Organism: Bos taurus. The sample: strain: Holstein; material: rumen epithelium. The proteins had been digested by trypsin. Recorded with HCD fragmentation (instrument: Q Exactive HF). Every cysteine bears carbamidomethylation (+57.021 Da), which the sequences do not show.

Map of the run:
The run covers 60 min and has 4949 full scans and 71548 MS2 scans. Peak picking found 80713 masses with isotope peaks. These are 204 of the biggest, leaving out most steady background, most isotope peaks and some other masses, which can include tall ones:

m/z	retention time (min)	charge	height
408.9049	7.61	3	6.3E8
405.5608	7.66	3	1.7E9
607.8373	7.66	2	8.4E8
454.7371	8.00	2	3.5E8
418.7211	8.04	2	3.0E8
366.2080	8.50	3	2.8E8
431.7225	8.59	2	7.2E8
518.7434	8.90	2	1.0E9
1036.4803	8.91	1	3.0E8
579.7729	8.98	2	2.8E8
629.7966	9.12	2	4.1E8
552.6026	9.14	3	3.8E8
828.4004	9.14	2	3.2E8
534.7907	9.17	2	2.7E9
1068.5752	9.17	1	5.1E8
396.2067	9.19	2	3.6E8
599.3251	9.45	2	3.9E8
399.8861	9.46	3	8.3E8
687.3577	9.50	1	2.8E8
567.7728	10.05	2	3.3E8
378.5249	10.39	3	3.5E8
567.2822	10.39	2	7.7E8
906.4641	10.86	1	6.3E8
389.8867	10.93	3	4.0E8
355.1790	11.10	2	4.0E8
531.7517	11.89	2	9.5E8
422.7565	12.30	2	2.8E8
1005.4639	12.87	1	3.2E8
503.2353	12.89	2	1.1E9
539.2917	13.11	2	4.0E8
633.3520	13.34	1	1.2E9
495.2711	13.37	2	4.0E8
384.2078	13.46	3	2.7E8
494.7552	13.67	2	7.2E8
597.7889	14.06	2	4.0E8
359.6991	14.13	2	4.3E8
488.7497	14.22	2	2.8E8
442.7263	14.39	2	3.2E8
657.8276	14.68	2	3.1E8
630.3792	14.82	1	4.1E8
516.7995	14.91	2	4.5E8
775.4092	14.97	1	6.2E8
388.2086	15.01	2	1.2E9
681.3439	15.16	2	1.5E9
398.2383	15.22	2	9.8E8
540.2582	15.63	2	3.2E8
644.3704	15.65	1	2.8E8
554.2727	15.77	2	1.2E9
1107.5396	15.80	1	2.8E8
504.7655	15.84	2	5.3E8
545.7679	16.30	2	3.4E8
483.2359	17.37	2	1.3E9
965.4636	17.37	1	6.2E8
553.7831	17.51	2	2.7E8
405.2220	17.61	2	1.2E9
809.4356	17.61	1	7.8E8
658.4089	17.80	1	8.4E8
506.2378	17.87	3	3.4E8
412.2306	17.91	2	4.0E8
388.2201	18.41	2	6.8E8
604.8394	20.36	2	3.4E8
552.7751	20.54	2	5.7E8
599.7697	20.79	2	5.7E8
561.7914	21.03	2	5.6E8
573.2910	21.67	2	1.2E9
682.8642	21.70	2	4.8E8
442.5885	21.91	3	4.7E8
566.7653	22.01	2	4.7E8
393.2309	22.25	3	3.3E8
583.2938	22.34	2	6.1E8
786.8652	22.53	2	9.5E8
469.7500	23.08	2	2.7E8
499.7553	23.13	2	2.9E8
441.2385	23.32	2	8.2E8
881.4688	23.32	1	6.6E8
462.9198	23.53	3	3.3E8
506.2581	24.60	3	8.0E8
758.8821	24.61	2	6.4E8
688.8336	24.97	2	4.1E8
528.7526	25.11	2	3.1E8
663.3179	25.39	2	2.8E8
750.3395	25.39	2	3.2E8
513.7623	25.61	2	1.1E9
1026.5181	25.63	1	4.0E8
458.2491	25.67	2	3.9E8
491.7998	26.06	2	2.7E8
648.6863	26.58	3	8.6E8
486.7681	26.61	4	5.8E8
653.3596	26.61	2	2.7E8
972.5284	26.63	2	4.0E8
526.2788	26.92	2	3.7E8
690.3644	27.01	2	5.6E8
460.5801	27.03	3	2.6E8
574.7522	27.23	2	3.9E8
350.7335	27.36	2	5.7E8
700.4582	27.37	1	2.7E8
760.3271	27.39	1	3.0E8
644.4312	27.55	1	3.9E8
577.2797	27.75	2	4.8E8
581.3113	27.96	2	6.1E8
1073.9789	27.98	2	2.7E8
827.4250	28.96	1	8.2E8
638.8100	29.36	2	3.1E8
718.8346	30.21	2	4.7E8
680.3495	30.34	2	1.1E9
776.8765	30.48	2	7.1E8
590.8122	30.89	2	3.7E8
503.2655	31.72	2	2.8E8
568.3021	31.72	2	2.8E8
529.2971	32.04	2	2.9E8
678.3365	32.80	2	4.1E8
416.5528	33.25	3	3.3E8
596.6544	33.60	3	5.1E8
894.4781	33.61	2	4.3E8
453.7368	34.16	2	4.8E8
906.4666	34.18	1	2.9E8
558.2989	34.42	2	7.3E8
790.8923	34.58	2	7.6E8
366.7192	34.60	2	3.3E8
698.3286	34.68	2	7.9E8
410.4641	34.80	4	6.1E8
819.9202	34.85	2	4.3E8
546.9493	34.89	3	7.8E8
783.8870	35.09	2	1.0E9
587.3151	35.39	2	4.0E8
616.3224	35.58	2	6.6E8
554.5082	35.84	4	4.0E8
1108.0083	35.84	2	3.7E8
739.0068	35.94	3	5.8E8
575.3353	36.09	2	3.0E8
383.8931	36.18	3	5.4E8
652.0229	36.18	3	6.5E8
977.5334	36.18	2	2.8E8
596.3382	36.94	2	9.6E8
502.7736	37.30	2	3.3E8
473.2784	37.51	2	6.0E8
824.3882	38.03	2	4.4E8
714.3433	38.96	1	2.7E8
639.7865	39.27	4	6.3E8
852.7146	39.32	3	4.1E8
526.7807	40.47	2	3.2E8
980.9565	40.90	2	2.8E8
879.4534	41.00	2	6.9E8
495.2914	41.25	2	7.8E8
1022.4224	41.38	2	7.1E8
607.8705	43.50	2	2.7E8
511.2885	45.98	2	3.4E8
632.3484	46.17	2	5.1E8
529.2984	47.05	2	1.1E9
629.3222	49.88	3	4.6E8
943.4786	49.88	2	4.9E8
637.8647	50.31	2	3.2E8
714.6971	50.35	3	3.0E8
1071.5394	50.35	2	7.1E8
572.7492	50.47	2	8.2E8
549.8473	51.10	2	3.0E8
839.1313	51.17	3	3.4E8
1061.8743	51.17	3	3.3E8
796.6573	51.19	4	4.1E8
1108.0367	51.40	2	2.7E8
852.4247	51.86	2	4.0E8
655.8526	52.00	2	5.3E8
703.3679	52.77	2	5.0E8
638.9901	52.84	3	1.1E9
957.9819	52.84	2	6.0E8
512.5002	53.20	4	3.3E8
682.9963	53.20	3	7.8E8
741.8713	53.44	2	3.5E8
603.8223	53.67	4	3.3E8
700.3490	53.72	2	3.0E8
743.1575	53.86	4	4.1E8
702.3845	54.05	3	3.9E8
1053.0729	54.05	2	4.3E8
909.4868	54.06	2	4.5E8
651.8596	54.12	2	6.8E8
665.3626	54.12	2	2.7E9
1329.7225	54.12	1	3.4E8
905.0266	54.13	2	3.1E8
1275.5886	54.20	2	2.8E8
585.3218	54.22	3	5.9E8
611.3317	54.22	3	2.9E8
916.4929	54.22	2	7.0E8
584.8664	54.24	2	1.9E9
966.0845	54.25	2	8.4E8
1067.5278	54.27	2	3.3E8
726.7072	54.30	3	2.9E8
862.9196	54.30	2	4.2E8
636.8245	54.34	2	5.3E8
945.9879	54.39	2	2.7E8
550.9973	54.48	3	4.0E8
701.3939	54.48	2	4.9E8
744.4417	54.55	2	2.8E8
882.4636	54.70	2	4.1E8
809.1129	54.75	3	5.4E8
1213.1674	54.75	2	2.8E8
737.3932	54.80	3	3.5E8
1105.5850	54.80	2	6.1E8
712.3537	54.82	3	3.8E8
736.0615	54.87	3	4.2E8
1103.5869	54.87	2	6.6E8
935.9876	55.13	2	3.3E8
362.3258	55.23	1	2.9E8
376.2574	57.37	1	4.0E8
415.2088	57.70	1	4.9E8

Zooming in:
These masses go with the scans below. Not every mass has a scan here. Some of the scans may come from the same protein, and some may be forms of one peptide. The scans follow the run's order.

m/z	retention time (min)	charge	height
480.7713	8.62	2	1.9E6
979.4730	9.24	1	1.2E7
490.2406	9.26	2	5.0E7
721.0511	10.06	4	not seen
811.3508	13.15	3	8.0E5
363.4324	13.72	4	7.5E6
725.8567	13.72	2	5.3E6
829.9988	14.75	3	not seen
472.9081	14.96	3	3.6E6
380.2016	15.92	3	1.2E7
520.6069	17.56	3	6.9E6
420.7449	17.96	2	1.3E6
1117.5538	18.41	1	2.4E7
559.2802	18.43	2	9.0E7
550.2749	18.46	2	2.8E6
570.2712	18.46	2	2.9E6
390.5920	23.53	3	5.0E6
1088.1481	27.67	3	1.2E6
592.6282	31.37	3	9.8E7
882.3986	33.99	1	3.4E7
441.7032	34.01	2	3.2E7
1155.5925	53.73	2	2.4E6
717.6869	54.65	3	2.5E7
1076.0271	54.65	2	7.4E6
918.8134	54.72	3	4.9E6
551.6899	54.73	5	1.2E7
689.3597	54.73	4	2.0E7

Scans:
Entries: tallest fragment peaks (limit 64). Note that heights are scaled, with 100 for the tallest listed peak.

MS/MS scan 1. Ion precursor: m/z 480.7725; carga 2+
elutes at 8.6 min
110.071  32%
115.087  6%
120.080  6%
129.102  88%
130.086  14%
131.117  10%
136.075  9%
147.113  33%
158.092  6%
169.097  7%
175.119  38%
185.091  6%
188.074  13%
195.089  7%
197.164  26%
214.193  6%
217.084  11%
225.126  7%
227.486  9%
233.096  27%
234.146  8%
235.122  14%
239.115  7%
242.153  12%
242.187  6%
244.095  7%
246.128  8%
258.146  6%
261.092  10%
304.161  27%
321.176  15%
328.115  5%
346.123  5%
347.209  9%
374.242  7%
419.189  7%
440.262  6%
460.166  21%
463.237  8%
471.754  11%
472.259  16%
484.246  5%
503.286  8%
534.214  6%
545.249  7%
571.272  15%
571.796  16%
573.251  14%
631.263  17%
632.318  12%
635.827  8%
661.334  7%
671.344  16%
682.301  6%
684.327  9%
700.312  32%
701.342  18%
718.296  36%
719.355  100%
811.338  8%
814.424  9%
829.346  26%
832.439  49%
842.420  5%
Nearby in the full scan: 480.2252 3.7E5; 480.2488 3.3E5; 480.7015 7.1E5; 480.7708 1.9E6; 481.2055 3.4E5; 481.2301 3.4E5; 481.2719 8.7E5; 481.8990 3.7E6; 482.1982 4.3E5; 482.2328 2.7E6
Possible sequences:
* KISEENIK, probability 80%
* KLGESGEIK, probability 15%
Another sequence also explains some of the peaks.
Source protein: AP-2 complex subunit mu (AP2M1, Q3ZC13), if the peptide is right
Annotation for the leading candidate:
110.071  32% ?
115.087  6% ?
120.080  6% ?
129.102  88% y1-H2O
130.086  14% y1-NH3
131.117  10% ?
136.075  9% ?
147.113  33% y1
158.092  6% ?
169.097  7% ?
175.119  38% ?
185.091  6% ?
188.074  13% ?
195.089  7% ?
197.164  26% ?
214.193  6% a2
217.084  11% ?
225.126  7% ?
227.486  9% ?
233.096  27% ?
234.146  8% ?
235.122  14% ?
239.115  7% ?
242.153  12% ?
242.187  6% b2
244.095  7% ?
246.128  8% ?
258.146  6% ?
261.092  10% ?
304.161  27% ?
321.176  15% ?
328.115  5% int(SEE-H2O)
346.123  5% int(SEE)
347.209  9% ?
374.242  7% y3
419.189  7% ?
440.262  6% ?
460.166  21% int(SEEN)
463.237  8% ?
471.754  11% ?
472.259  16% p-NH3^2
484.246  5% ?
503.286  8% y4
534.214  6% ?
545.249  7% ?
571.272  15% ?
571.796  16% ?
573.251  14% ?
631.263  17% ?
632.318  12% y5
635.827  8% ?
661.334  7% ?
671.344  16% ?
682.301  6% ?
684.327  9% b6-NH3
700.312  32% ?
701.342  18% b6
718.296  36% ?
719.355  100% y6
811.338  8% ?
814.424  9% b7
829.346  26% ?
832.439  49% y7
842.420  5% ?

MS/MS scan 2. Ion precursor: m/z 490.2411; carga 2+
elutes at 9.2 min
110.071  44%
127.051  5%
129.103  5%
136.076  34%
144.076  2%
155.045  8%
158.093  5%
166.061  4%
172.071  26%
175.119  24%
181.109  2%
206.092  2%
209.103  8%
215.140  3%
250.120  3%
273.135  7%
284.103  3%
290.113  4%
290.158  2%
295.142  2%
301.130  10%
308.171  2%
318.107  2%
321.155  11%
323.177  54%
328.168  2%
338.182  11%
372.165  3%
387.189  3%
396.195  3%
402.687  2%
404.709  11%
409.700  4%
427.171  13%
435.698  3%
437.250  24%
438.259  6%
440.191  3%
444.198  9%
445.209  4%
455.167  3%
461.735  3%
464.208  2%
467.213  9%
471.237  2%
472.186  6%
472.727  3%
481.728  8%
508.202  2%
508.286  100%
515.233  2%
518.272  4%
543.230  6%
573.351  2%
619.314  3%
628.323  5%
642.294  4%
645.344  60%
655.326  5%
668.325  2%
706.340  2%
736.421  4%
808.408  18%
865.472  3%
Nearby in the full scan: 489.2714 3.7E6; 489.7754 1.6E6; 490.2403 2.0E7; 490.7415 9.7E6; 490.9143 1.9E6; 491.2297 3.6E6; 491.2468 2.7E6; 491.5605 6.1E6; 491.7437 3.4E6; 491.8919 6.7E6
Possible sequences:
* GNYHAVYR, probability 99%
Source protein: Protein S100-A8 (S100A8, P28782)
Annotation:
110.071  44% immonium H
127.051  5% ?
129.103  5% ?
136.076  34% immonium Y
144.076  2% a2
155.045  8% b2-NH3
158.093  5% y1-NH3
166.061  4% ?
172.071  26% b2
175.119  24% y1
181.109  2% int(HA-CO)
206.092  2% ?
209.103  8% int(HA)
215.140  3% ?
250.120  3% ?
273.135  7% int(YH-CO)
284.103  3% ?
290.113  4% ?
290.158  2% ?
295.142  2% ?
301.130  10% int(YH)
308.171  2% int(HAV)
318.107  2% b3-NH3
321.155  11% y2-NH3
323.177  54% y5^2
328.168  2% ?
338.182  11% y2
372.165  3% int(YHA)
387.189  3% ?
396.195  3% y6-NH3^2
402.687  2% ?
404.709  11% y6^2
409.700  4% ?
427.171  13% ?
435.698  3% ?
437.250  24% y3
438.259  6% ?
440.191  3% ?
444.198  9% ?
445.209  4% ?
455.167  3% b4-NH3
461.735  3% ?
464.208  2% ?
467.213  9% ?
471.237  2% int(YHAV)
472.186  6% ?
472.727  3% ?
481.728  8% p-NH3^2
508.202  2% ?
508.286  100% y4
515.233  2% a5
518.272  4% ?
543.230  6% b5
573.351  2% ?
619.314  3% ?
628.323  5% y5-NH3
642.294  4% b6
645.344  60% y5
655.326  5% ?
668.325  2% ?
706.340  2% ?
736.421  4% ?
808.408  18% y6
865.472  3% ?

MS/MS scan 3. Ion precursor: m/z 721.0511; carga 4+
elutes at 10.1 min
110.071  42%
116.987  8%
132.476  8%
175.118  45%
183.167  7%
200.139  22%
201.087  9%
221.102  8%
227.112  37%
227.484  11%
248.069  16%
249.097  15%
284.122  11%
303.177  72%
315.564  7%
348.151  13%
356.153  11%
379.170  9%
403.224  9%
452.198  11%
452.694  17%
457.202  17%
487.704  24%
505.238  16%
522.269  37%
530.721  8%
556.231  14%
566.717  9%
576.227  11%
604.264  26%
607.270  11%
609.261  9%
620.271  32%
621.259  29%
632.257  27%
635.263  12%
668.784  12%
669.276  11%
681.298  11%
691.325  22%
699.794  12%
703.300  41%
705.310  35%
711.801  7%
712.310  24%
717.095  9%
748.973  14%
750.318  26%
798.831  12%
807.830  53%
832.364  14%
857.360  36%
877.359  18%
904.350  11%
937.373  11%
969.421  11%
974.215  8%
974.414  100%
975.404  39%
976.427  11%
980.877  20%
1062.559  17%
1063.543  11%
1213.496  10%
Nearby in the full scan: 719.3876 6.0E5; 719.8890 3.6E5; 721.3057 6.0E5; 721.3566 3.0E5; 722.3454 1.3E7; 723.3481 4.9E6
Possible sequences:
* QHKEDPGESCVDTEASHPGDSAEDQR, probability 90%
Source protein: LRR binding FLII interacting protein 1 (LRRFIP1, A0A3Q1MHP5)
Annotation:
110.071  42% immonium H
116.987  8% ?
132.476  8% ?
175.118  45% y1
183.167  7% ?
200.139  22% ?
201.087  9% int(EA)
221.102  8% ?
227.112  37% ?
227.484  11% ?
248.069  16% int(SC)
249.097  15% b2-NH3
284.122  11% int(PGE)
303.177  72% y2
315.564  7% ?
348.151  13% ?
356.153  11% ?
379.170  9% int(SHPG)
403.224  9% ?
452.198  11% b8-H2O^2
452.694  17% b8-NH3^2
457.202  17% ?
487.704  24% y9^2
505.238  16% ?
522.269  37% ?
530.721  8% ?
556.231  14% y10^2
566.717  9% ?
576.227  11% b10-NH3^2
604.264  26% ?
607.270  11% ?
609.261  9% ?
620.271  32% b5-H2O
621.259  29% b5-NH3
632.257  27% ?
635.263  12% y12^2
668.784  12% ?
669.276  11% ?
681.298  11% ?
691.325  22% ?
699.794  12% y13^2
703.300  41% ?
705.310  35% y6
711.801  7% ?
712.310  24% ?
717.095  9% ?
748.973  14% ?
750.318  26% y14^2
798.831  12% y15-H2O^2
807.830  53% y15^2
832.364  14% ?
857.360  36% y16^2
877.359  18% y8
904.350  11% ?
937.373  11% y17^2
969.421  11% ?
974.215  8% ?
974.414  100% y9
975.404  39% ?
976.427  11% ?
980.877  20% y18^2
1062.559  17% ?
1063.543  11% ?
1213.496  10% ?

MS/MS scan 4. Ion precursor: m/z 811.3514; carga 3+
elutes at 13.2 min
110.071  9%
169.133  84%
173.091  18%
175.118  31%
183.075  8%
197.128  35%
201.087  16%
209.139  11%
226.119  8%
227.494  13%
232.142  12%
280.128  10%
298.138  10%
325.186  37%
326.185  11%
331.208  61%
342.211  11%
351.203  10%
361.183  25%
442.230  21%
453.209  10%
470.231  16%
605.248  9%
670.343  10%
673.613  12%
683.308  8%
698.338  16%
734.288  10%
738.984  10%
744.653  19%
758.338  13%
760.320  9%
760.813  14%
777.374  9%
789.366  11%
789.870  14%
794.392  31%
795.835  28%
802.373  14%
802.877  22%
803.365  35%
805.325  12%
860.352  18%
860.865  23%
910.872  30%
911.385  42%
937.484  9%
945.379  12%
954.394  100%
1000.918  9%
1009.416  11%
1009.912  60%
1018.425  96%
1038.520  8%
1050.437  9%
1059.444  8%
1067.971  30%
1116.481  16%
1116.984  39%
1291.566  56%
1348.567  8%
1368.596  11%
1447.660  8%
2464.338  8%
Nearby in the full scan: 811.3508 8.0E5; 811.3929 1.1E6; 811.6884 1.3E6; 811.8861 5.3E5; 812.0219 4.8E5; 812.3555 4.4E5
Possible sequences:
* EAPVQSTEAGRENEEAEEDEGR, probability 99%
Source protein: LRR binding FLII interacting protein 1 (LRRFIP1, A0A3Q1MHP5)
Annotation:
110.071  9% ?
169.133  84% int(PV-CO)
173.091  18% a2
175.118  31% y1
183.075  8% b2-H2O
197.128  35% int(PV)
201.087  16% b2
209.139  11% ?
226.119  8% ?
227.494  13% ?
232.142  12% y2
280.128  10% b3-H2O
298.138  10% b3
325.186  37% int(PVQ)
326.185  11% ?
331.208  61% ?
342.211  11% ?
351.203  10% ?
361.183  25% y3
442.230  21% ?
453.209  10% ?
470.231  16% ?
605.248  9% y5
670.343  10% ?
673.613  12% ?
683.308  8% ?
698.338  16% ?
734.288  10% y6
738.984  10% ?
744.653  19% y20^3
758.338  13% ?
760.320  9% y13^2
760.813  14% ?
777.374  9% ?
789.366  11% ?
789.870  14% ?
794.392  31% ?
795.835  28% y14^2
802.373  14% ?
802.877  22% ?
803.365  35% ?
805.325  12% y7
860.352  18% y15^2
860.865  23% ?
910.872  30% y16^2
911.385  42% ?
937.484  9% ?
945.379  12% y17-H2O^2
954.394  100% y17^2
1000.918  9% ?
1009.416  11% y18-H2O^2
1009.912  60% y18-NH3^2
1018.425  96% y18^2
1038.520  8% ?
1050.437  9% ?
1059.444  8% y19-NH3^2
1067.971  30% y19^2
1116.481  16% y20^2
1116.984  39% y20^2 13C
1291.566  56% ?
1348.567  8% ?
1368.596  11% ?
1447.660  8% ?
2464.338  8% ?

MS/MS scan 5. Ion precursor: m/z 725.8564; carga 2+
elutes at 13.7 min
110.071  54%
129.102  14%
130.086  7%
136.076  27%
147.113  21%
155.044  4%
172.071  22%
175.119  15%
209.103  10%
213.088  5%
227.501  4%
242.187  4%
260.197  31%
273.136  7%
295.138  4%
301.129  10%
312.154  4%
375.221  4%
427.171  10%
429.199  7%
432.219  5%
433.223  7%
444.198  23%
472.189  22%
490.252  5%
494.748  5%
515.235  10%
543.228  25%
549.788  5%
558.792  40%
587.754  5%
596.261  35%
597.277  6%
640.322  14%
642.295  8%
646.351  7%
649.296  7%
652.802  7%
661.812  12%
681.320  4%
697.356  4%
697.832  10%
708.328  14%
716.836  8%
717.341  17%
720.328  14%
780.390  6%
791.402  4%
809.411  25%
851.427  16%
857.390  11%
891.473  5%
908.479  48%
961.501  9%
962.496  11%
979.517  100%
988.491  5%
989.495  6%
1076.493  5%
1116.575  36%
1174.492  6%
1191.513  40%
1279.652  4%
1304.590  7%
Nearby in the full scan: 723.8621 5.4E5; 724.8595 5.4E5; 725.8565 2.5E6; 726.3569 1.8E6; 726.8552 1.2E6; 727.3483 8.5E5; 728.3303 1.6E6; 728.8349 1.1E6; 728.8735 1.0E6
Relative to scan 2, the neutral mass is about 471.23 Da heavier. The peaks in common include that scan's b2, b5 and b6. Moved by the same mass: that scan's y1 to 646.351 (y5 here), y2 to 809.411 (y6 here), y3 to 908.479 (y7 here), y4 to 979.517 (y8 here), y5 to 1116.575 (y9 here).
Possible sequences:
* GNYHAVYRDDLK, probability 99%
Source protein: Protein S100-A8 (S100A8, P28782)
Annotation:
110.071  54% immonium H
129.102  14% y1-H2O
130.086  7% y1-NH3
136.076  27% immonium Y
147.113  21% y1
155.044  4% b2-NH3
172.071  22% b2
175.119  15% ?
209.103  10% int(HA)
213.088  5% ?
227.501  4% ?
242.187  4% y2-H2O
260.197  31% y2
273.136  7% int(YH-CO)
295.138  4% ?
301.129  10% int(YH)
312.154  4% ?
375.221  4% y3
427.171  10% ?
429.199  7% ?
432.219  5% ?
433.223  7% ?
444.198  23% a4
472.189  22% b4
490.252  5% y4
494.748  5% ?
515.235  10% a5
543.228  25% b5
549.788  5% y9-H2O^2
558.792  40% y9^2
587.754  5% b10-NH3^2
596.261  35% b10^2
597.277  6% ?
640.322  14% y10^2
642.295  8% b6
646.351  7% y5
649.296  7% ?
652.802  7% b11^2
661.812  12% ?
681.320  4% ?
697.356  4% ?
697.832  10% ?
708.328  14% ?
716.836  8% ?
717.341  17% p-NH3^2
720.328  14% ?
780.390  6% ?
791.402  4% y6-H2O
809.411  25% y6
851.427  16% ?
857.390  11% ?
891.473  5% ?
908.479  48% y7
961.501  9% y8-H2O
962.496  11% y8-NH3
979.517  100% y8
988.491  5% ?
989.495  6% ?
1076.493  5% b9
1116.575  36% y9
1174.492  6% b10-NH3
1191.513  40% b10
1279.652  4% y10
1304.590  7% b11

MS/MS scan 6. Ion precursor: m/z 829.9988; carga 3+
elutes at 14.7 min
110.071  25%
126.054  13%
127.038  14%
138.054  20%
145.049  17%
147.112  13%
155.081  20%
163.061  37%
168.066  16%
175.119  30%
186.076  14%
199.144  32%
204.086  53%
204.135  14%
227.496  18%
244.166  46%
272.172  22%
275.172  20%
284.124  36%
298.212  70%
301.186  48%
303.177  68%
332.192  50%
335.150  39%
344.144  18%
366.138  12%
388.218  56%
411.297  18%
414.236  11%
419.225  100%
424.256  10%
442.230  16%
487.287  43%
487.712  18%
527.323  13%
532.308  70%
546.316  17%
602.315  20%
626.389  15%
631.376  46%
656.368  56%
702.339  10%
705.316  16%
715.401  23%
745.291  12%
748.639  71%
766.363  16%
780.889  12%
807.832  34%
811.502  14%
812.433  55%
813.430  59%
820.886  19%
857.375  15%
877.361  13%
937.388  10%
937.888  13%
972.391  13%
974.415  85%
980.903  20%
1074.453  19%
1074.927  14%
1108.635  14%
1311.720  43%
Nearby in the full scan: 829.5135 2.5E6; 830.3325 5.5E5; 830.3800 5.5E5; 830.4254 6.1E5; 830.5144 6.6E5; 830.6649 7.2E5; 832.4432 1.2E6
Against scan 3, this peptide measures about 393.20 Da lighter. Shared peaks include scan 3's y2, y6, y8, y9, y9^2, y15^2, y16^2 and y17^2.
Possible sequences:
* EDPGESCVDTEASHPGDSAEDQR, probability 90%
Source protein: LRR binding FLII interacting protein 1 (LRRFIP1, A0A3Q1MHP5)
Annotation:
110.071  25% immonium H
126.054  13% ?
127.038  14% ?
138.054  20% ?
145.049  17% ?
147.112  13% ?
155.081  20% ?
163.061  37% ?
168.066  16% ?
175.119  30% y1
186.076  14% ?
199.144  32% ?
204.086  53% ?
204.135  14% ?
227.496  18% ?
244.166  46% ?
272.172  22% ?
275.172  20% ?
284.124  36% ?
298.212  70% ?
301.186  48% ?
303.177  68% y2
332.192  50% ?
335.150  39% ?
344.144  18% ?
366.138  12% ?
388.218  56% ?
411.297  18% ?
414.236  11% ?
419.225  100% ?
424.256  10% ?
442.230  16% ?
487.287  43% ?
487.712  18% y9^2
527.323  13% ?
532.308  70% ?
546.316  17% ?
602.315  20% ?
626.389  15% ?
631.376  46% ?
656.368  56% ?
702.339  10% ?
705.316  16% y6
715.401  23% ?
745.291  12% ?
748.639  71% y21^3
766.363  16% ?
780.889  12% ?
807.832  34% y15^2
811.502  14% ?
812.433  55% ?
813.430  59% ?
820.886  19% ?
857.375  15% y16^2
877.361  13% y8
937.388  10% y17^2
937.888  13% y17^2 13C
972.391  13% y18-NH3^2
974.415  85% y9
980.903  20% y18^2
1074.453  19% ?
1074.927  14% ?
1108.635  14% ?
1311.720  43% ?

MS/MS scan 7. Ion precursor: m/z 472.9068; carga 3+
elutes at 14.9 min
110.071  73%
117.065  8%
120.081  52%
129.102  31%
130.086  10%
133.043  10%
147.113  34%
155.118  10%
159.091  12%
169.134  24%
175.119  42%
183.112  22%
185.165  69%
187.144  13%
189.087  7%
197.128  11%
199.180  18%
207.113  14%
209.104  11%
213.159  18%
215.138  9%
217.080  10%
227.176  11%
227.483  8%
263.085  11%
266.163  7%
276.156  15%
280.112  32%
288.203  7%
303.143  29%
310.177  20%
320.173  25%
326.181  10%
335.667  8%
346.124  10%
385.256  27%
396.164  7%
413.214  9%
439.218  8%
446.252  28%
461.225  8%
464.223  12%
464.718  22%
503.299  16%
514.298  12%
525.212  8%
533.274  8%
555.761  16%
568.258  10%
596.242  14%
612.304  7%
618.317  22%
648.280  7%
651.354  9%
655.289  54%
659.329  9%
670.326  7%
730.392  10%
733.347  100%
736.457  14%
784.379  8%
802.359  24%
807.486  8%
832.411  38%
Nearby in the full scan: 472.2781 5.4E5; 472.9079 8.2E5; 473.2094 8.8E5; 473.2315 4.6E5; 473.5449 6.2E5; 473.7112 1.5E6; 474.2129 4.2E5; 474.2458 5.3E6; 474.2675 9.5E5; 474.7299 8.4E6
Possible sequences:
* [+26.0157]-VGLEAHEEIHKE, probability 30%
Source protein: Protein S100-A8 (S100A8, P28782), if the peptide is right
Annotation:
110.071  73% immonium H
117.065  8% ?
120.081  52% ?
129.102  31% ?
130.086  10% ?
133.043  10% ?
147.113  34% ?
155.118  10% a2
159.091  12% ?
169.134  24% ?
175.119  42% ?
183.112  22% b2
185.165  69% ?
187.144  13% ?
189.087  7% ?
197.128  11% ?
199.180  18% ?
207.113  14% y3^2
209.104  11% ?
213.159  18% ?
215.138  9% ?
217.080  10% ?
227.176  11% ?
227.483  8% ?
263.085  11% ?
266.163  7% ?
276.156  15% y2
280.112  32% ?
288.203  7% ?
303.143  29% ?
310.177  20% ?
320.173  25% ?
326.181  10% ?
335.667  8% ?
346.124  10% ?
385.256  27% ?
396.164  7% ?
413.214  9% y3
439.218  8% ?
446.252  28% ?
461.225  8% y7^2
464.223  12% ?
464.718  22% ?
503.299  16% ?
514.298  12% ?
525.212  8% ?
533.274  8% ?
555.761  16% ?
568.258  10% ?
596.242  14% ?
612.304  7% ?
618.317  22% ?
648.280  7% ?
651.354  9% ?
655.289  54% ?
659.329  9% ?
670.326  7% ?
730.392  10% ?
733.347  100% ?
736.457  14% ?
784.379  8% y6
802.359  24% ?
807.486  8% ?
832.411  38% ?

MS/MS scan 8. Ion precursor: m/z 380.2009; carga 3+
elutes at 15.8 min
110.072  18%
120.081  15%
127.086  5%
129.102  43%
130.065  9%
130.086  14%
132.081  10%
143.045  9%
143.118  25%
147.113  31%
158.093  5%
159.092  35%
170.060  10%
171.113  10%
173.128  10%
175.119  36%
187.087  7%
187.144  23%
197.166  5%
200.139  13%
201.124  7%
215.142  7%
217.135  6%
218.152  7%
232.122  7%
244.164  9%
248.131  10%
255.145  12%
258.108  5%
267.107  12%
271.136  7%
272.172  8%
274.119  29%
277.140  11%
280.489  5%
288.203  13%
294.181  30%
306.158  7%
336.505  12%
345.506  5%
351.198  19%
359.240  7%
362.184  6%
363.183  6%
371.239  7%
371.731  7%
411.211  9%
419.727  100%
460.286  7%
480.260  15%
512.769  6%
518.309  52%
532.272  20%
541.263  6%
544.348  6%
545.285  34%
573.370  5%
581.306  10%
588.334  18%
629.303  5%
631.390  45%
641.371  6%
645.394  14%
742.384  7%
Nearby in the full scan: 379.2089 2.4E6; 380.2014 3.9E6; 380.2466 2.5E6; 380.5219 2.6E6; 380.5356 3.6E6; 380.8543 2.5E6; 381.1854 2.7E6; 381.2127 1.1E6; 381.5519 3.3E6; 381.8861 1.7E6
Possible sequences:
* KKDADTWFK, probability 99%
Source protein: Protein S100-A8 (S100A8, P28782)
Annotation:
110.072  18% ?
120.081  15% immonium F
127.086  5% ?
129.102  43% b2^2
130.065  9% ?
130.086  14% y1-NH3
132.081  10% ?
143.045  9% ?
143.118  25% ?
147.113  31% y1
158.093  5% ?
159.092  35% immonium W
170.060  10% ?
171.113  10% ?
173.128  10% ?
175.119  36% ?
187.087  7% ?
187.144  23% ?
197.166  5% ?
200.139  13% ?
201.124  7% ?
215.142  7% ?
217.135  6% ?
218.152  7% ?
232.122  7% y3-NH3^2
244.164  9% ?
248.131  10% ?
255.145  12% ?
258.108  5% ?
267.107  12% ?
271.136  7% b5-NH3^2
272.172  8% ?
274.119  29% ?
277.140  11% ?
280.489  5% ?
288.203  13% ?
294.181  30% y2
306.158  7% ?
336.505  12% ?
345.506  5% ?
351.198  19% ?
359.240  7% ?
362.184  6% ?
363.183  6% ?
371.239  7% ?
371.731  7% ?
411.211  9% ?
419.727  100% ?
460.286  7% ?
480.260  15% y3
512.769  6% ?
518.309  52% ?
532.272  20% ?
541.263  6% b5-NH3
544.348  6% ?
545.285  34% ?
573.370  5% ?
581.306  10% y4
588.334  18% ?
629.303  5% ?
631.390  45% ?
641.371  6% ?
645.394  14% ?
742.384  7% ?

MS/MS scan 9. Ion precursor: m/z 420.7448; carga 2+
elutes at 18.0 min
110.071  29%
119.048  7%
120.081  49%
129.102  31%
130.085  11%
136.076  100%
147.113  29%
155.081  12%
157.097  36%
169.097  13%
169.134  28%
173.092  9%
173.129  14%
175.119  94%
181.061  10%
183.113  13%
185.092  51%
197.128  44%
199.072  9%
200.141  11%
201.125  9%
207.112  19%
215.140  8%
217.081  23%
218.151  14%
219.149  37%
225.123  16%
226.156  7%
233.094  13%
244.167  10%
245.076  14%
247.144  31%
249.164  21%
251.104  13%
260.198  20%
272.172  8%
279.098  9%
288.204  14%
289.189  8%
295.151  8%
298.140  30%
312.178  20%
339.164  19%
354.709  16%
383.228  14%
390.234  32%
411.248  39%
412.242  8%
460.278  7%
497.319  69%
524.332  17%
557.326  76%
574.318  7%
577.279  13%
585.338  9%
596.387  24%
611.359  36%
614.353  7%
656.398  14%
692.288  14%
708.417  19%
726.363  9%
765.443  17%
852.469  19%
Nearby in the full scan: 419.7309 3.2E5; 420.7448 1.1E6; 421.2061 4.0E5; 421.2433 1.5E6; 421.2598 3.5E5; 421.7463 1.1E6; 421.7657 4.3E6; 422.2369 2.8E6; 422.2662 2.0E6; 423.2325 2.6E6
Possible sequences:
* SPVPAELK, probability 99%
Source protein: LRR binding FLII interacting protein 1 (LRRFIP1, A0A3Q1MHP5)
Annotation:
110.071  29% ?
119.048  7% ?
120.081  49% ?
129.102  31% y1-H2O
130.085  11% y1-NH3
136.076  100% ?
147.113  29% y1
155.081  12% ?
157.097  36% a2
169.097  13% ?
169.134  28% ?
173.092  9% ?
173.129  14% ?
175.119  94% ?
181.061  10% ?
183.113  13% ?
185.092  51% b2
197.128  44% ?
199.072  9% ?
200.141  11% ?
201.125  9% ?
207.112  19% ?
215.140  8% ?
217.081  23% ?
218.151  14% ?
219.149  37% ?
225.123  16% ?
226.156  7% ?
233.094  13% ?
244.167  10% ?
245.076  14% ?
247.144  31% ?
249.164  21% ?
251.104  13% ?
260.198  20% y2
272.172  8% ?
279.098  9% ?
288.204  14% ?
289.189  8% ?
295.151  8% ?
298.140  30% ?
312.178  20% ?
339.164  19% ?
354.709  16% ?
383.228  14% ?
390.234  32% ?
411.248  39% ?
412.242  8% ?
460.278  7% y4
497.319  69% ?
524.332  17% ?
557.326  76% y5
574.318  7% ?
577.279  13% ?
585.338  9% ?
596.387  24% ?
611.359  36% ?
614.353  7% ?
656.398  14% y6
692.288  14% ?
708.417  19% ?
726.363  9% ?
765.443  17% ?
852.469  19% ?

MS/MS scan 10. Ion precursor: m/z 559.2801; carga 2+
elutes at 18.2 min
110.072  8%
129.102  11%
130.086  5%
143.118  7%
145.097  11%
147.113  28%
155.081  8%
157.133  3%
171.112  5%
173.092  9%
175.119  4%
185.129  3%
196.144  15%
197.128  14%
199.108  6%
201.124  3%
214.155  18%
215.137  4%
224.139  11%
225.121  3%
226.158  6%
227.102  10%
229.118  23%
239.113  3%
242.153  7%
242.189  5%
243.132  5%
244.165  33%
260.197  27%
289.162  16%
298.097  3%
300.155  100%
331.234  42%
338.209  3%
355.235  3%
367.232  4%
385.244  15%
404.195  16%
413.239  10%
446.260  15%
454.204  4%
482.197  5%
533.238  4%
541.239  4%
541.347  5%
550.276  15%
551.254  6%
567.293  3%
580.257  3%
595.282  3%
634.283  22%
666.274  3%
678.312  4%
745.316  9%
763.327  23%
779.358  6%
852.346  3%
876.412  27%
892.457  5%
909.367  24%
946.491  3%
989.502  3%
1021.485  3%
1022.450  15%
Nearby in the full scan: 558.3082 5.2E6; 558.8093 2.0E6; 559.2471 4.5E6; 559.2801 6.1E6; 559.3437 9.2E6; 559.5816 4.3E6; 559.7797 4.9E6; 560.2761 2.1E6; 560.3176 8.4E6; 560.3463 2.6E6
Possible sequences:
* QLLETECPK, probability 99%
Source protein: Protein S100-A8 (S100A8, P28782)
Annotation:
110.072  8% ?
129.102  11% y1-H2O
130.086  5% y1-NH3
143.118  7% ?
145.097  11% ?
147.113  28% y1
155.081  8% ?
157.133  3% ?
171.112  5% ?
173.092  9% ?
175.119  4% ?
185.129  3% ?
196.144  15% ?
197.128  14% ?
199.108  6% ?
201.124  3% ?
214.155  18% a2
215.137  4% ?
224.139  11% b2-H2O
225.121  3% b2-NH3
226.158  6% ?
227.102  10% ?
229.118  23% ?
239.113  3% ?
242.153  7% b2
242.189  5% ?
243.132  5% ?
244.165  33% y2
260.197  27% ?
289.162  16% ?
298.097  3% ?
300.155  100% ?
331.234  42% ?
338.209  3% b3-NH3
355.235  3% b3
367.232  4% ?
385.244  15% ?
404.195  16% y3
413.239  10% ?
446.260  15% ?
454.204  4% ?
482.197  5% ?
533.238  4% y4
541.239  4% ?
541.347  5% ?
550.276  15% p-H2O^2
551.254  6% ?
567.293  3% ?
580.257  3% ?
595.282  3% ?
634.283  22% y5
666.274  3% ?
678.312  4% ?
745.316  9% y6-H2O
763.327  23% y6
779.358  6% ?
852.346  3% ?
876.412  27% y7
892.457  5% ?
909.367  24% ?
946.491  3% ?
989.502  3% y8
1021.485  3% ?
1022.450  15% ?

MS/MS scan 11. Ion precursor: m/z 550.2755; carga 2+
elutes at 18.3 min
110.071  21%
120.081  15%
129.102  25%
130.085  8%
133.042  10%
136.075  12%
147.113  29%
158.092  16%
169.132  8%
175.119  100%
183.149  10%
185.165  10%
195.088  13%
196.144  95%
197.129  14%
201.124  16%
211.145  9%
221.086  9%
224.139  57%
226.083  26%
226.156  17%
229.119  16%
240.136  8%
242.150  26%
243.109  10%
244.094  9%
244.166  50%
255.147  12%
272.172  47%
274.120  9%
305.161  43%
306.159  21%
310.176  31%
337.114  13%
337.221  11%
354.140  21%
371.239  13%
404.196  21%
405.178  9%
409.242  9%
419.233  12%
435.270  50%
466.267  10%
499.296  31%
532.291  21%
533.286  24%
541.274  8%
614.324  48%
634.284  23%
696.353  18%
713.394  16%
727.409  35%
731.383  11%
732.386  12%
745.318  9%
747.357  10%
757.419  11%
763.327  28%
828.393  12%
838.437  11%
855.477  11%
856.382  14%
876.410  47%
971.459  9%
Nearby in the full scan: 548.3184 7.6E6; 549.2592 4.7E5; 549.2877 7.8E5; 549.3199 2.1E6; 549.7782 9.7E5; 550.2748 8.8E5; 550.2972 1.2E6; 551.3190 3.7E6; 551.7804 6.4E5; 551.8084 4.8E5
Possible sequences: none found

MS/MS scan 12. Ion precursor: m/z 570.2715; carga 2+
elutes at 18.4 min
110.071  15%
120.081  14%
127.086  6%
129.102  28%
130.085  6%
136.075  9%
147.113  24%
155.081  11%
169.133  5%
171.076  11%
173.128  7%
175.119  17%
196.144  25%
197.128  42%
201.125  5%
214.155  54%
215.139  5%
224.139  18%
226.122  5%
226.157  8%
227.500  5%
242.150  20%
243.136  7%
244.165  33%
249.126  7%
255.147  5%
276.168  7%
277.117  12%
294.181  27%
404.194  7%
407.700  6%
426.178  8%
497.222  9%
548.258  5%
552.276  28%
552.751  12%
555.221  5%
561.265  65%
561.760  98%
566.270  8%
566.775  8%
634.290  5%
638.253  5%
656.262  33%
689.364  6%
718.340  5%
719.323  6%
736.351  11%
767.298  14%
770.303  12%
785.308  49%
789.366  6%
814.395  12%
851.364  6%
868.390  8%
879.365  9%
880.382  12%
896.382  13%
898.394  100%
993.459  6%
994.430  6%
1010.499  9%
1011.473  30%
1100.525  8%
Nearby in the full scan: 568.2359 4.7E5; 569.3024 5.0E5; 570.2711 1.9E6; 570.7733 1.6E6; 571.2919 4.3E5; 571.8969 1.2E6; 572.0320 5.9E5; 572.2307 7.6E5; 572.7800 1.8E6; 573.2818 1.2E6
Compared with scan 10, this peptide measures about 21.98 Da heavier. Shared peaks include that scan's b2, y1, y2, y3 and y5. Moved by the same mass: that scan's y6 to 785.308, y7 to 898.394, y8 to 1011.473.
Possible sequences:
* QLLETECPK with a sodium ion in place of a proton (+21.982 Da) (unlocalised), probability 90%
Source protein: Protein S100-A8 (S100A8, P28782)
Annotation:
110.071  15% ?
120.081  14% ?
127.086  6% ?
129.102  28% y1-H2O
130.085  6% y1-NH3
136.075  9% ?
147.113  24% y1
155.081  11% ?
169.133  5% ?
171.076  11% ?
173.128  7% ?
175.119  17% ?
196.144  25% ?
197.128  42% ?
201.125  5% ?
214.155  54% a2
215.139  5% ?
224.139  18% b2-H2O
226.122  5% ?
226.157  8% y2-H2O
227.500  5% ?
242.150  20% b2
243.136  7% ?
244.165  33% y2
249.126  7% ?
255.147  5% ?
276.168  7% ?
277.117  12% ?
294.181  27% ?
404.194  7% y3
407.700  6% ?
426.178  8% ?
497.222  9% ?
548.258  5% ?
552.276  28% ?
552.751  12% ?
555.221  5% ?
561.265  65% p-H2O^2
561.760  98% p-NH3^2
566.270  8% ?
566.775  8% ?
634.290  5% y5
638.253  5% ?
656.262  33% ?
689.364  6% ?
718.340  5% b6-H2O
719.323  6% b6-NH3
736.351  11% b6
767.298  14% y6-H2O
770.303  12% ?
785.308  49% y6
789.366  6% ?
814.395  12% ?
851.364  6% ?
868.390  8% a7
879.365  9% b7-NH3
880.382  12% y7-H2O
896.382  13% b7
898.394  100% y7
993.459  6% y8-H2O
994.430  6% ?
1010.499  9% ?
1011.473  30% y8
1100.525  8% ?

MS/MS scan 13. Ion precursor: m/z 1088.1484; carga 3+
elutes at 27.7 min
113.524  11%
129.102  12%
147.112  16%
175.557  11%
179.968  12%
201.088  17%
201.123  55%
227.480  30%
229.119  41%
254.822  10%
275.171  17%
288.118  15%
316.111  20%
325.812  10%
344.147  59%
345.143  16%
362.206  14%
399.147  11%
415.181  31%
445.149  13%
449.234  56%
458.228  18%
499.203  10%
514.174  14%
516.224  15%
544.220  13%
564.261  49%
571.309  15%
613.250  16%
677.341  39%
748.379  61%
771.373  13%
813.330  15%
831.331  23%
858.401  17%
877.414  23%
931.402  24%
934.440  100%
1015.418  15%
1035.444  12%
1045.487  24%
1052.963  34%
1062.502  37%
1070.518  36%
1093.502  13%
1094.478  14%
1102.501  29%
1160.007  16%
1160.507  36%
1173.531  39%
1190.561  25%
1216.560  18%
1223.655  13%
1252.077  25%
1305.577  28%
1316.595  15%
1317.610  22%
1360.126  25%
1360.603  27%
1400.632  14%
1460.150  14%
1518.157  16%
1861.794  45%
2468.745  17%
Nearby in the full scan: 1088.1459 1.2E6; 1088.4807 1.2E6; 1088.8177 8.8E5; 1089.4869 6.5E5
Possible sequences:
* VEDAESEALDVKDPSEENDQQGEALDSSQK, probability 99%
Source protein: LRR binding FLII interacting protein 1 (LRRFIP1, A0A3Q1MHP5)
Annotation:
113.524  11% ?
129.102  12% y1-H2O
147.112  16% y1
175.557  11% ?
179.968  12% ?
201.088  17% int(AE)
201.123  55% a2
227.480  30% ?
229.119  41% b2
254.822  10% ?
275.171  17% y2
288.118  15% int(AES)
316.111  20% int(EDA)
325.812  10% ?
344.147  59% b3
345.143  16% ?
362.206  14% y3
399.147  11% ?
415.181  31% b4
445.149  13% ?
449.234  56% y4
458.228  18% ?
499.203  10% ?
514.174  14% ?
516.224  15% a5
544.220  13% b5
564.261  49% y5
571.309  15% ?
613.250  16% b6-H2O
677.341  39% y6
748.379  61% y7
771.373  13% ?
813.330  15% b8-H2O
831.331  23% b8
858.401  17% ?
877.414  23% y8
931.402  24% y17^2
934.440  100% y9
1015.418  15% ?
1035.444  12% ?
1045.487  24% y10-NH3
1052.963  34% y19^2
1062.502  37% y10
1070.518  36% ?
1093.502  13% y20-H2O^2
1094.478  14% ?
1102.501  29% y20^2
1160.007  16% y21^2
1160.507  36% y21^2 13C
1173.531  39% y11-NH3
1190.561  25% y11
1216.560  18% y22^2
1223.655  13% ?
1252.077  25% y23^2
1305.577  28% y12
1316.595  15% y24^2
1317.610  22% ?
1360.126  25% y25^2
1360.603  27% ?
1400.632  14% ?
1460.150  14% y27^2
1518.157  16% ?
1861.794  45% y17
2468.745  17% ?

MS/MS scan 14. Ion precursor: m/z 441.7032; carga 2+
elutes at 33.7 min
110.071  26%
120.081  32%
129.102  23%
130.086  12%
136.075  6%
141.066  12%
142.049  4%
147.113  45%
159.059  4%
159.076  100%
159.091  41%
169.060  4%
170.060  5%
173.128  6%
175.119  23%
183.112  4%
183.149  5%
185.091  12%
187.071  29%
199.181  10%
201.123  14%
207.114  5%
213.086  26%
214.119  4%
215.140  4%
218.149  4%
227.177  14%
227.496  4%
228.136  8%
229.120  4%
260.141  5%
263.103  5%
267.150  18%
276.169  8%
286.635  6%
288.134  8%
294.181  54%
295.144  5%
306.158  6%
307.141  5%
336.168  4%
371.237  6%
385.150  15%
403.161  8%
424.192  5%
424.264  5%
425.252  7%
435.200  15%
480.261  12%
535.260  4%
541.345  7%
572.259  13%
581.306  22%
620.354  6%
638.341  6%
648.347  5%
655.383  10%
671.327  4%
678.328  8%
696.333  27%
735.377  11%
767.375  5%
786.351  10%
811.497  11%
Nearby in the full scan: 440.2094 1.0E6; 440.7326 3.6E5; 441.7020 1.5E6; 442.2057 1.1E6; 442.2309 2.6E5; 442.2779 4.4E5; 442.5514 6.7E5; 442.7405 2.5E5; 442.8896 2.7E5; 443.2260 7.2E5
Relative to scan 8, this peptide measures about 256.19 Da lighter. Shared peaks include that scan's y1, y2, y3 and y4.
Possible sequences:
* DADTWFK, probability 99%
Source protein: Protein S100-A8 (S100A8, P28782)
Annotation:
110.071  26% ?
120.081  32% immonium F
129.102  23% y1-H2O
130.086  12% y1-NH3
136.075  6% ?
141.066  12% ?
142.049  4% ?
147.113  45% y1
159.059  4% ?
159.076  100% a2
159.091  41% immonium W
169.060  4% b2-H2O
170.060  5% ?
173.128  6% ?
175.119  23% ?
183.112  4% ?
183.149  5% ?
185.091  12% ?
187.071  29% b2
199.181  10% ?
201.123  14% ?
207.114  5% ?
213.086  26% ?
214.119  4% ?
215.140  4% ?
218.149  4% ?
227.177  14% ?
227.496  4% ?
228.136  8% ?
229.120  4% ?
260.141  5% int(TW-CO)
263.103  5% ?
267.150  18% ?
276.169  8% y2-H2O
286.635  6% ?
288.134  8% int(TW)
294.181  54% y2
295.144  5% ?
306.158  6% ?
307.141  5% ?
336.168  4% ?
371.237  6% ?
385.150  15% int(DTW-H2O)
403.161  8% int(DTW)
424.192  5% ?
424.264  5% ?
425.252  7% ?
435.200  15% int(TWF)
480.261  12% y3
535.260  4% ?
541.345  7% ?
572.259  13% ?
581.306  22% y4
620.354  6% ?
638.341  6% ?
648.347  5% ?
655.383  10% ?
671.327  4% ?
678.328  8% y5-H2O
696.333  27% y5
735.377  11% ?
767.375  5% y6
786.351  10% ?
811.497  11% ?

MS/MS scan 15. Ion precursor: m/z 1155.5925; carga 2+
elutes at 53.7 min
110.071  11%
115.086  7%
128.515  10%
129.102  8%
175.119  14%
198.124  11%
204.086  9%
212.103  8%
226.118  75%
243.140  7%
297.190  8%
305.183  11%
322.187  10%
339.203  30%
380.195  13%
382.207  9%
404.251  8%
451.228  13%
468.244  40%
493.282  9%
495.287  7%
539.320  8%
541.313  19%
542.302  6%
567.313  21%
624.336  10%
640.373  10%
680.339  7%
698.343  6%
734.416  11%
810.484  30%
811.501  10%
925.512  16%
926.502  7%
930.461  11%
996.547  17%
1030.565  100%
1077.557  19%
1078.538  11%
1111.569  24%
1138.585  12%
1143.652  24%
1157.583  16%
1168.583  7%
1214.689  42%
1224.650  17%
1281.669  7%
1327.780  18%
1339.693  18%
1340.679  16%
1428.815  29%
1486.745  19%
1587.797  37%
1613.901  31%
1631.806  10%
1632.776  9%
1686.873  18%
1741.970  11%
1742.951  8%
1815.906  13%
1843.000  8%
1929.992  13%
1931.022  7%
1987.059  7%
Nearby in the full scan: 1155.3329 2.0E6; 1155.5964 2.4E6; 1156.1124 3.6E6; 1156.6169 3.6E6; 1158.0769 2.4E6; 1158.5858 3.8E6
Possible sequences:
* GVPQIEVTFDIDAN[+0.9840]GIVHVSAK, probability 99%
Source protein: Stress-70 protein, mitochondrial (HSPA9, Q3ZCH0)
Annotation:
110.071  11% immonium H
115.086  7% ?
128.515  10% ?
129.102  8% a2
175.119  14% ?
198.124  11% ?
204.086  9% ?
212.103  8% ?
226.118  75% ?
243.140  7% ?
297.190  8% ?
305.183  11% y3
322.187  10% ?
339.203  30% int(PQI)
380.195  13% ?
382.207  9% b4
404.251  8% y4
451.228  13% ?
468.244  40% int(PQIE)
493.282  9% ?
495.287  7% b5
539.320  8% ?
541.313  19% y5
542.302  6% ?
567.313  21% int(PQIEV)
624.336  10% b6
640.373  10% y6
680.339  7% ?
698.343  6% ?
734.416  11% ?
810.484  30% y8
811.501  10% ?
925.512  16% y9
926.502  7% ?
930.461  11% ?
996.547  17% y10
1030.565  100% ?
1077.557  19% y20^2
1078.538  11% ?
1111.569  24% y11
1138.585  12% ?
1143.652  24% ?
1157.583  16% ?
1168.583  7% ?
1214.689  42% ?
1224.650  17% y12
1281.669  7% ?
1327.780  18% ?
1339.693  18% y13
1340.679  16% ?
1428.815  29% ?
1486.745  19% y14
1587.797  37% y15
1613.901  31% ?
1631.806  10% ?
1632.776  9% ?
1686.873  18% y16
1741.970  11% ?
1742.951  8% ?
1815.906  13% y17
1843.000  8% ?
1929.992  13% ?
1931.022  7% ?
1987.059  7% ?

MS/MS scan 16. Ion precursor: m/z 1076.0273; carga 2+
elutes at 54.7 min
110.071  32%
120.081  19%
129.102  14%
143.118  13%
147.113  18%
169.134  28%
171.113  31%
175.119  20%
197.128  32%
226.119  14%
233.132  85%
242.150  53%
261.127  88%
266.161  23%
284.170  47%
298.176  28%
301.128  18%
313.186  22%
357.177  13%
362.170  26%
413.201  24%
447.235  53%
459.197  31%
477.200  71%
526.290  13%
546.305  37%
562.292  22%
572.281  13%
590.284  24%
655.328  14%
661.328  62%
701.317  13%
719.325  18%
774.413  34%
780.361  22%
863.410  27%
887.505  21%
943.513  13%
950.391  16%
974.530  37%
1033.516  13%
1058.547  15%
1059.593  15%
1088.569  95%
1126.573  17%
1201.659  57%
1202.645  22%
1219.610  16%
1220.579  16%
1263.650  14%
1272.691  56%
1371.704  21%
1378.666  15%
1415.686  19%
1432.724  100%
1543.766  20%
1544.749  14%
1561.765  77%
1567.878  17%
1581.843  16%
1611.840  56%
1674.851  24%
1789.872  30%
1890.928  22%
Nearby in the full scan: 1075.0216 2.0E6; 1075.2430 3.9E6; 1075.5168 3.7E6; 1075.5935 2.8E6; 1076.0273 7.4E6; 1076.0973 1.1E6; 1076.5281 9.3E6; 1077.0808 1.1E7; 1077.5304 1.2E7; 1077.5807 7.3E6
Possible sequences:
* M[+15.9949]LTDLECAINSLIDVYHK, probability 99%
Source protein: Protein S100-A8 (S100A8, P28782)
Annotation:
110.071  32% immonium H
120.081  19% ?
129.102  14% y1-H2O
143.118  13% ?
147.113  18% y1
169.134  28% ?
171.113  31% ?
175.119  20% ?
197.128  32% b2-CH4SO
226.119  14% ?
233.132  85% a2
242.150  53% ?
261.127  88% b2
266.161  23% y2-H2O
284.170  47% y2
298.176  28% b3-CH4SO
301.128  18% int(YH)
313.186  22% ?
357.177  13% ?
362.170  26% b3
413.201  24% b4-CH4SO
447.235  53% y3
459.197  31% b4-H2O
477.200  71% b4
526.290  13% b5-CH4SO
546.305  37% y4
562.292  22% a5
572.281  13% b5-H2O
590.284  24% b5
655.328  14% b6-CH4SO
661.328  62% y5
701.317  13% b6-H2O
719.325  18% b6
774.413  34% y6
780.361  22% ?
863.410  27% ?
887.505  21% y7
943.513  13% ?
950.391  16% b8
974.530  37% y8
1033.516  13% ?
1058.547  15% ?
1059.593  15% ?
1088.569  95% y9
1126.573  17% ?
1201.659  57% y10
1202.645  22% ?
1219.610  16% ?
1220.579  16% ?
1263.650  14% ?
1272.691  56% y11
1371.704  21% ?
1378.666  15% ?
1415.686  19% y12-NH3
1432.724  100% y12
1543.766  20% y13-H2O
1544.749  14% y13-NH3
1561.765  77% y13
1567.878  17% ?
1581.843  16% ?
1611.840  56% ?
1674.851  24% y14
1789.872  30% y15
1890.928  22% y16

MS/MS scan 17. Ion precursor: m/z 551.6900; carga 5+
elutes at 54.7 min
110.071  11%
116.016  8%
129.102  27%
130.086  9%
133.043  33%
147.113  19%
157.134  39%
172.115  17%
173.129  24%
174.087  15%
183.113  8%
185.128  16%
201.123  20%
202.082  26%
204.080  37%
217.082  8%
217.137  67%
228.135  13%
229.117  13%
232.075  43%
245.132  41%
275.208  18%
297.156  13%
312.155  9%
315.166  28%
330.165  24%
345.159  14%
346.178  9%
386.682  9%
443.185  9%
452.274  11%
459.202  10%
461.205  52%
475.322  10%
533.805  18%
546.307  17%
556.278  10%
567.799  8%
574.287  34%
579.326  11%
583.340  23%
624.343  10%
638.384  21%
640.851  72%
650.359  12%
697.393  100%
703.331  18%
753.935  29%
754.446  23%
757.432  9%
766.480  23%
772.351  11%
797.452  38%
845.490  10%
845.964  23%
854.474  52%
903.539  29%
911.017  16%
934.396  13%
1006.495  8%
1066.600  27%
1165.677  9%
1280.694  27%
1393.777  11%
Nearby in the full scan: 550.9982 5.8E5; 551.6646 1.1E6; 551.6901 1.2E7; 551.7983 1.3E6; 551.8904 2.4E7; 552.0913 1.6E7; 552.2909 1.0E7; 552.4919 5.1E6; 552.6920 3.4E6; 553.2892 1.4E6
Possible sequences:
* MLTDLECAINSLIDVYHKYSLKK, probability 99%
Source protein: Protein S100-A8 (S100A8, P28782)
Annotation:
110.071  11% immonium H
116.016  8% ?
129.102  27% y1-H2O
130.086  9% y1-NH3
133.043  33% immonium C(cam)
147.113  19% y1
157.134  39% int(AI-CO)
172.115  17% ?
173.129  24% int(SL-CO)
174.087  15% int(NS-CO)
183.113  8% int(SL-H2O)
185.128  16% int(AI)
201.123  20% int(SL)
202.082  26% int(NS)
204.080  37% int(CA-CO)
217.082  8% int(TD)
217.137  67% a2
228.135  13% int(IN)
229.117  13% int(DL)
232.075  43% int(CA)
245.132  41% b2
275.208  18% y2
297.156  13% int(INS-H2O)
312.155  9% int(LTD-H2O)
315.166  28% int(INS)
330.165  24% int(LTD)
345.159  14% int(CAI)
346.178  9% b3
386.682  9% ?
443.185  9% ?
452.274  11% y7^2
459.202  10% int(CAIN)
461.205  52% b4
475.322  10% y4
533.805  18% y8^2
546.307  17% ?
556.278  10% b5-H2O
567.799  8% ?
574.287  34% b5
579.326  11% ?
583.340  23% y9^2
624.343  10% ?
638.384  21% y5
640.851  72% y10^2
650.359  12% ?
697.393  100% y11^2
703.331  18% b6
753.935  29% y12^2
754.446  23% ?
757.432  9% ?
766.480  23% y6
772.351  11% ?
797.452  38% y13^2
845.490  10% ?
845.964  23% y14-NH3^2
854.474  52% y14^2
903.539  29% y7
911.017  16% y15^2
934.396  13% b8
1006.495  8% ?
1066.600  27% y8
1165.677  9% y9
1280.694  27% y10
1393.777  11% y11

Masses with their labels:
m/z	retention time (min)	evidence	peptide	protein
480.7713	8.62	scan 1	KISEENIK (uncertain)	AP2M1, if the peptide is right
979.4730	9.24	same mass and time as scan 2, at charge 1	GNYHAVYR	S100A8
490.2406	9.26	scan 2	GNYHAVYR	S100A8
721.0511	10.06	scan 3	QHKEDPGESCVDTEASHPGDSAEDQR	LRRFIP1
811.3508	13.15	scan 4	EAPVQSTEAGRENEEAEEDEGR	LRRFIP1
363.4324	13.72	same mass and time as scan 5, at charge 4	GNYHAVYRDDLK	S100A8
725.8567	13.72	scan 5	GNYHAVYRDDLK	S100A8
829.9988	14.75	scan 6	EDPGESCVDTEASHPGDSAEDQR	LRRFIP1
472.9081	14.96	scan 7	[+26.0157]-VGLEAHEEIHKE (only a guess)	S100A8, if the peptide is right
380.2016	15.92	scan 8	KKDADTWFK	S100A8
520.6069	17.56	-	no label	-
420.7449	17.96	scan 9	SPVPAELK	LRRFIP1
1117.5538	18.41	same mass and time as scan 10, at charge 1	QLLETECPK	S100A8
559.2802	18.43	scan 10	QLLETECPK	S100A8
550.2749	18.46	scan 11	no label	-
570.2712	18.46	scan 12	QLLETECPK with a sodium ion in place of a proton (+21.982 Da) (unlocalised)	S100A8
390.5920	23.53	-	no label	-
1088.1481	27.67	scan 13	VEDAESEALDVKDPSEENDQQGEALDSSQK	LRRFIP1
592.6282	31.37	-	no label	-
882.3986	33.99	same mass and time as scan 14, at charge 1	DADTWFK	S100A8
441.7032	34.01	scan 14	DADTWFK	S100A8
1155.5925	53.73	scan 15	GVPQIEVTFDIDAN[+0.9840]GIVHVSAK	HSPA9
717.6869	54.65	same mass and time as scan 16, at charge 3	M[+15.9949]LTDLECAINSLIDVYHK	S100A8
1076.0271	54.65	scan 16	M[+15.9949]LTDLECAINSLIDVYHK	S100A8
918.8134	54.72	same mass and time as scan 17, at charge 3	MLTDLECAINSLIDVYHKYSLKK	S100A8
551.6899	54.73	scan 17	MLTDLECAINSLIDVYHKYSLKK	S100A8
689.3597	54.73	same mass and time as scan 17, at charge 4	MLTDLECAINSLIDVYHKYSLKK	S100A8

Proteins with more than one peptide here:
- Scans 2, 5, 8, 10, 12, 14, 16 and 17: 7 peptides of Protein S100-A8 (S100A8, P28782). These scans cover residues 1-44 and 48-56 of its 89 residues. Scan 7 may belong here too.
- Scans 3, 4, 6, 9 and 13: 5 peptides of LRR binding FLII interacting protein 1 (LRRFIP1, A0A3Q1MHP5). These scans cover residues 556-581, 772-793, 826-855 and 869-876 of its 1086 residues.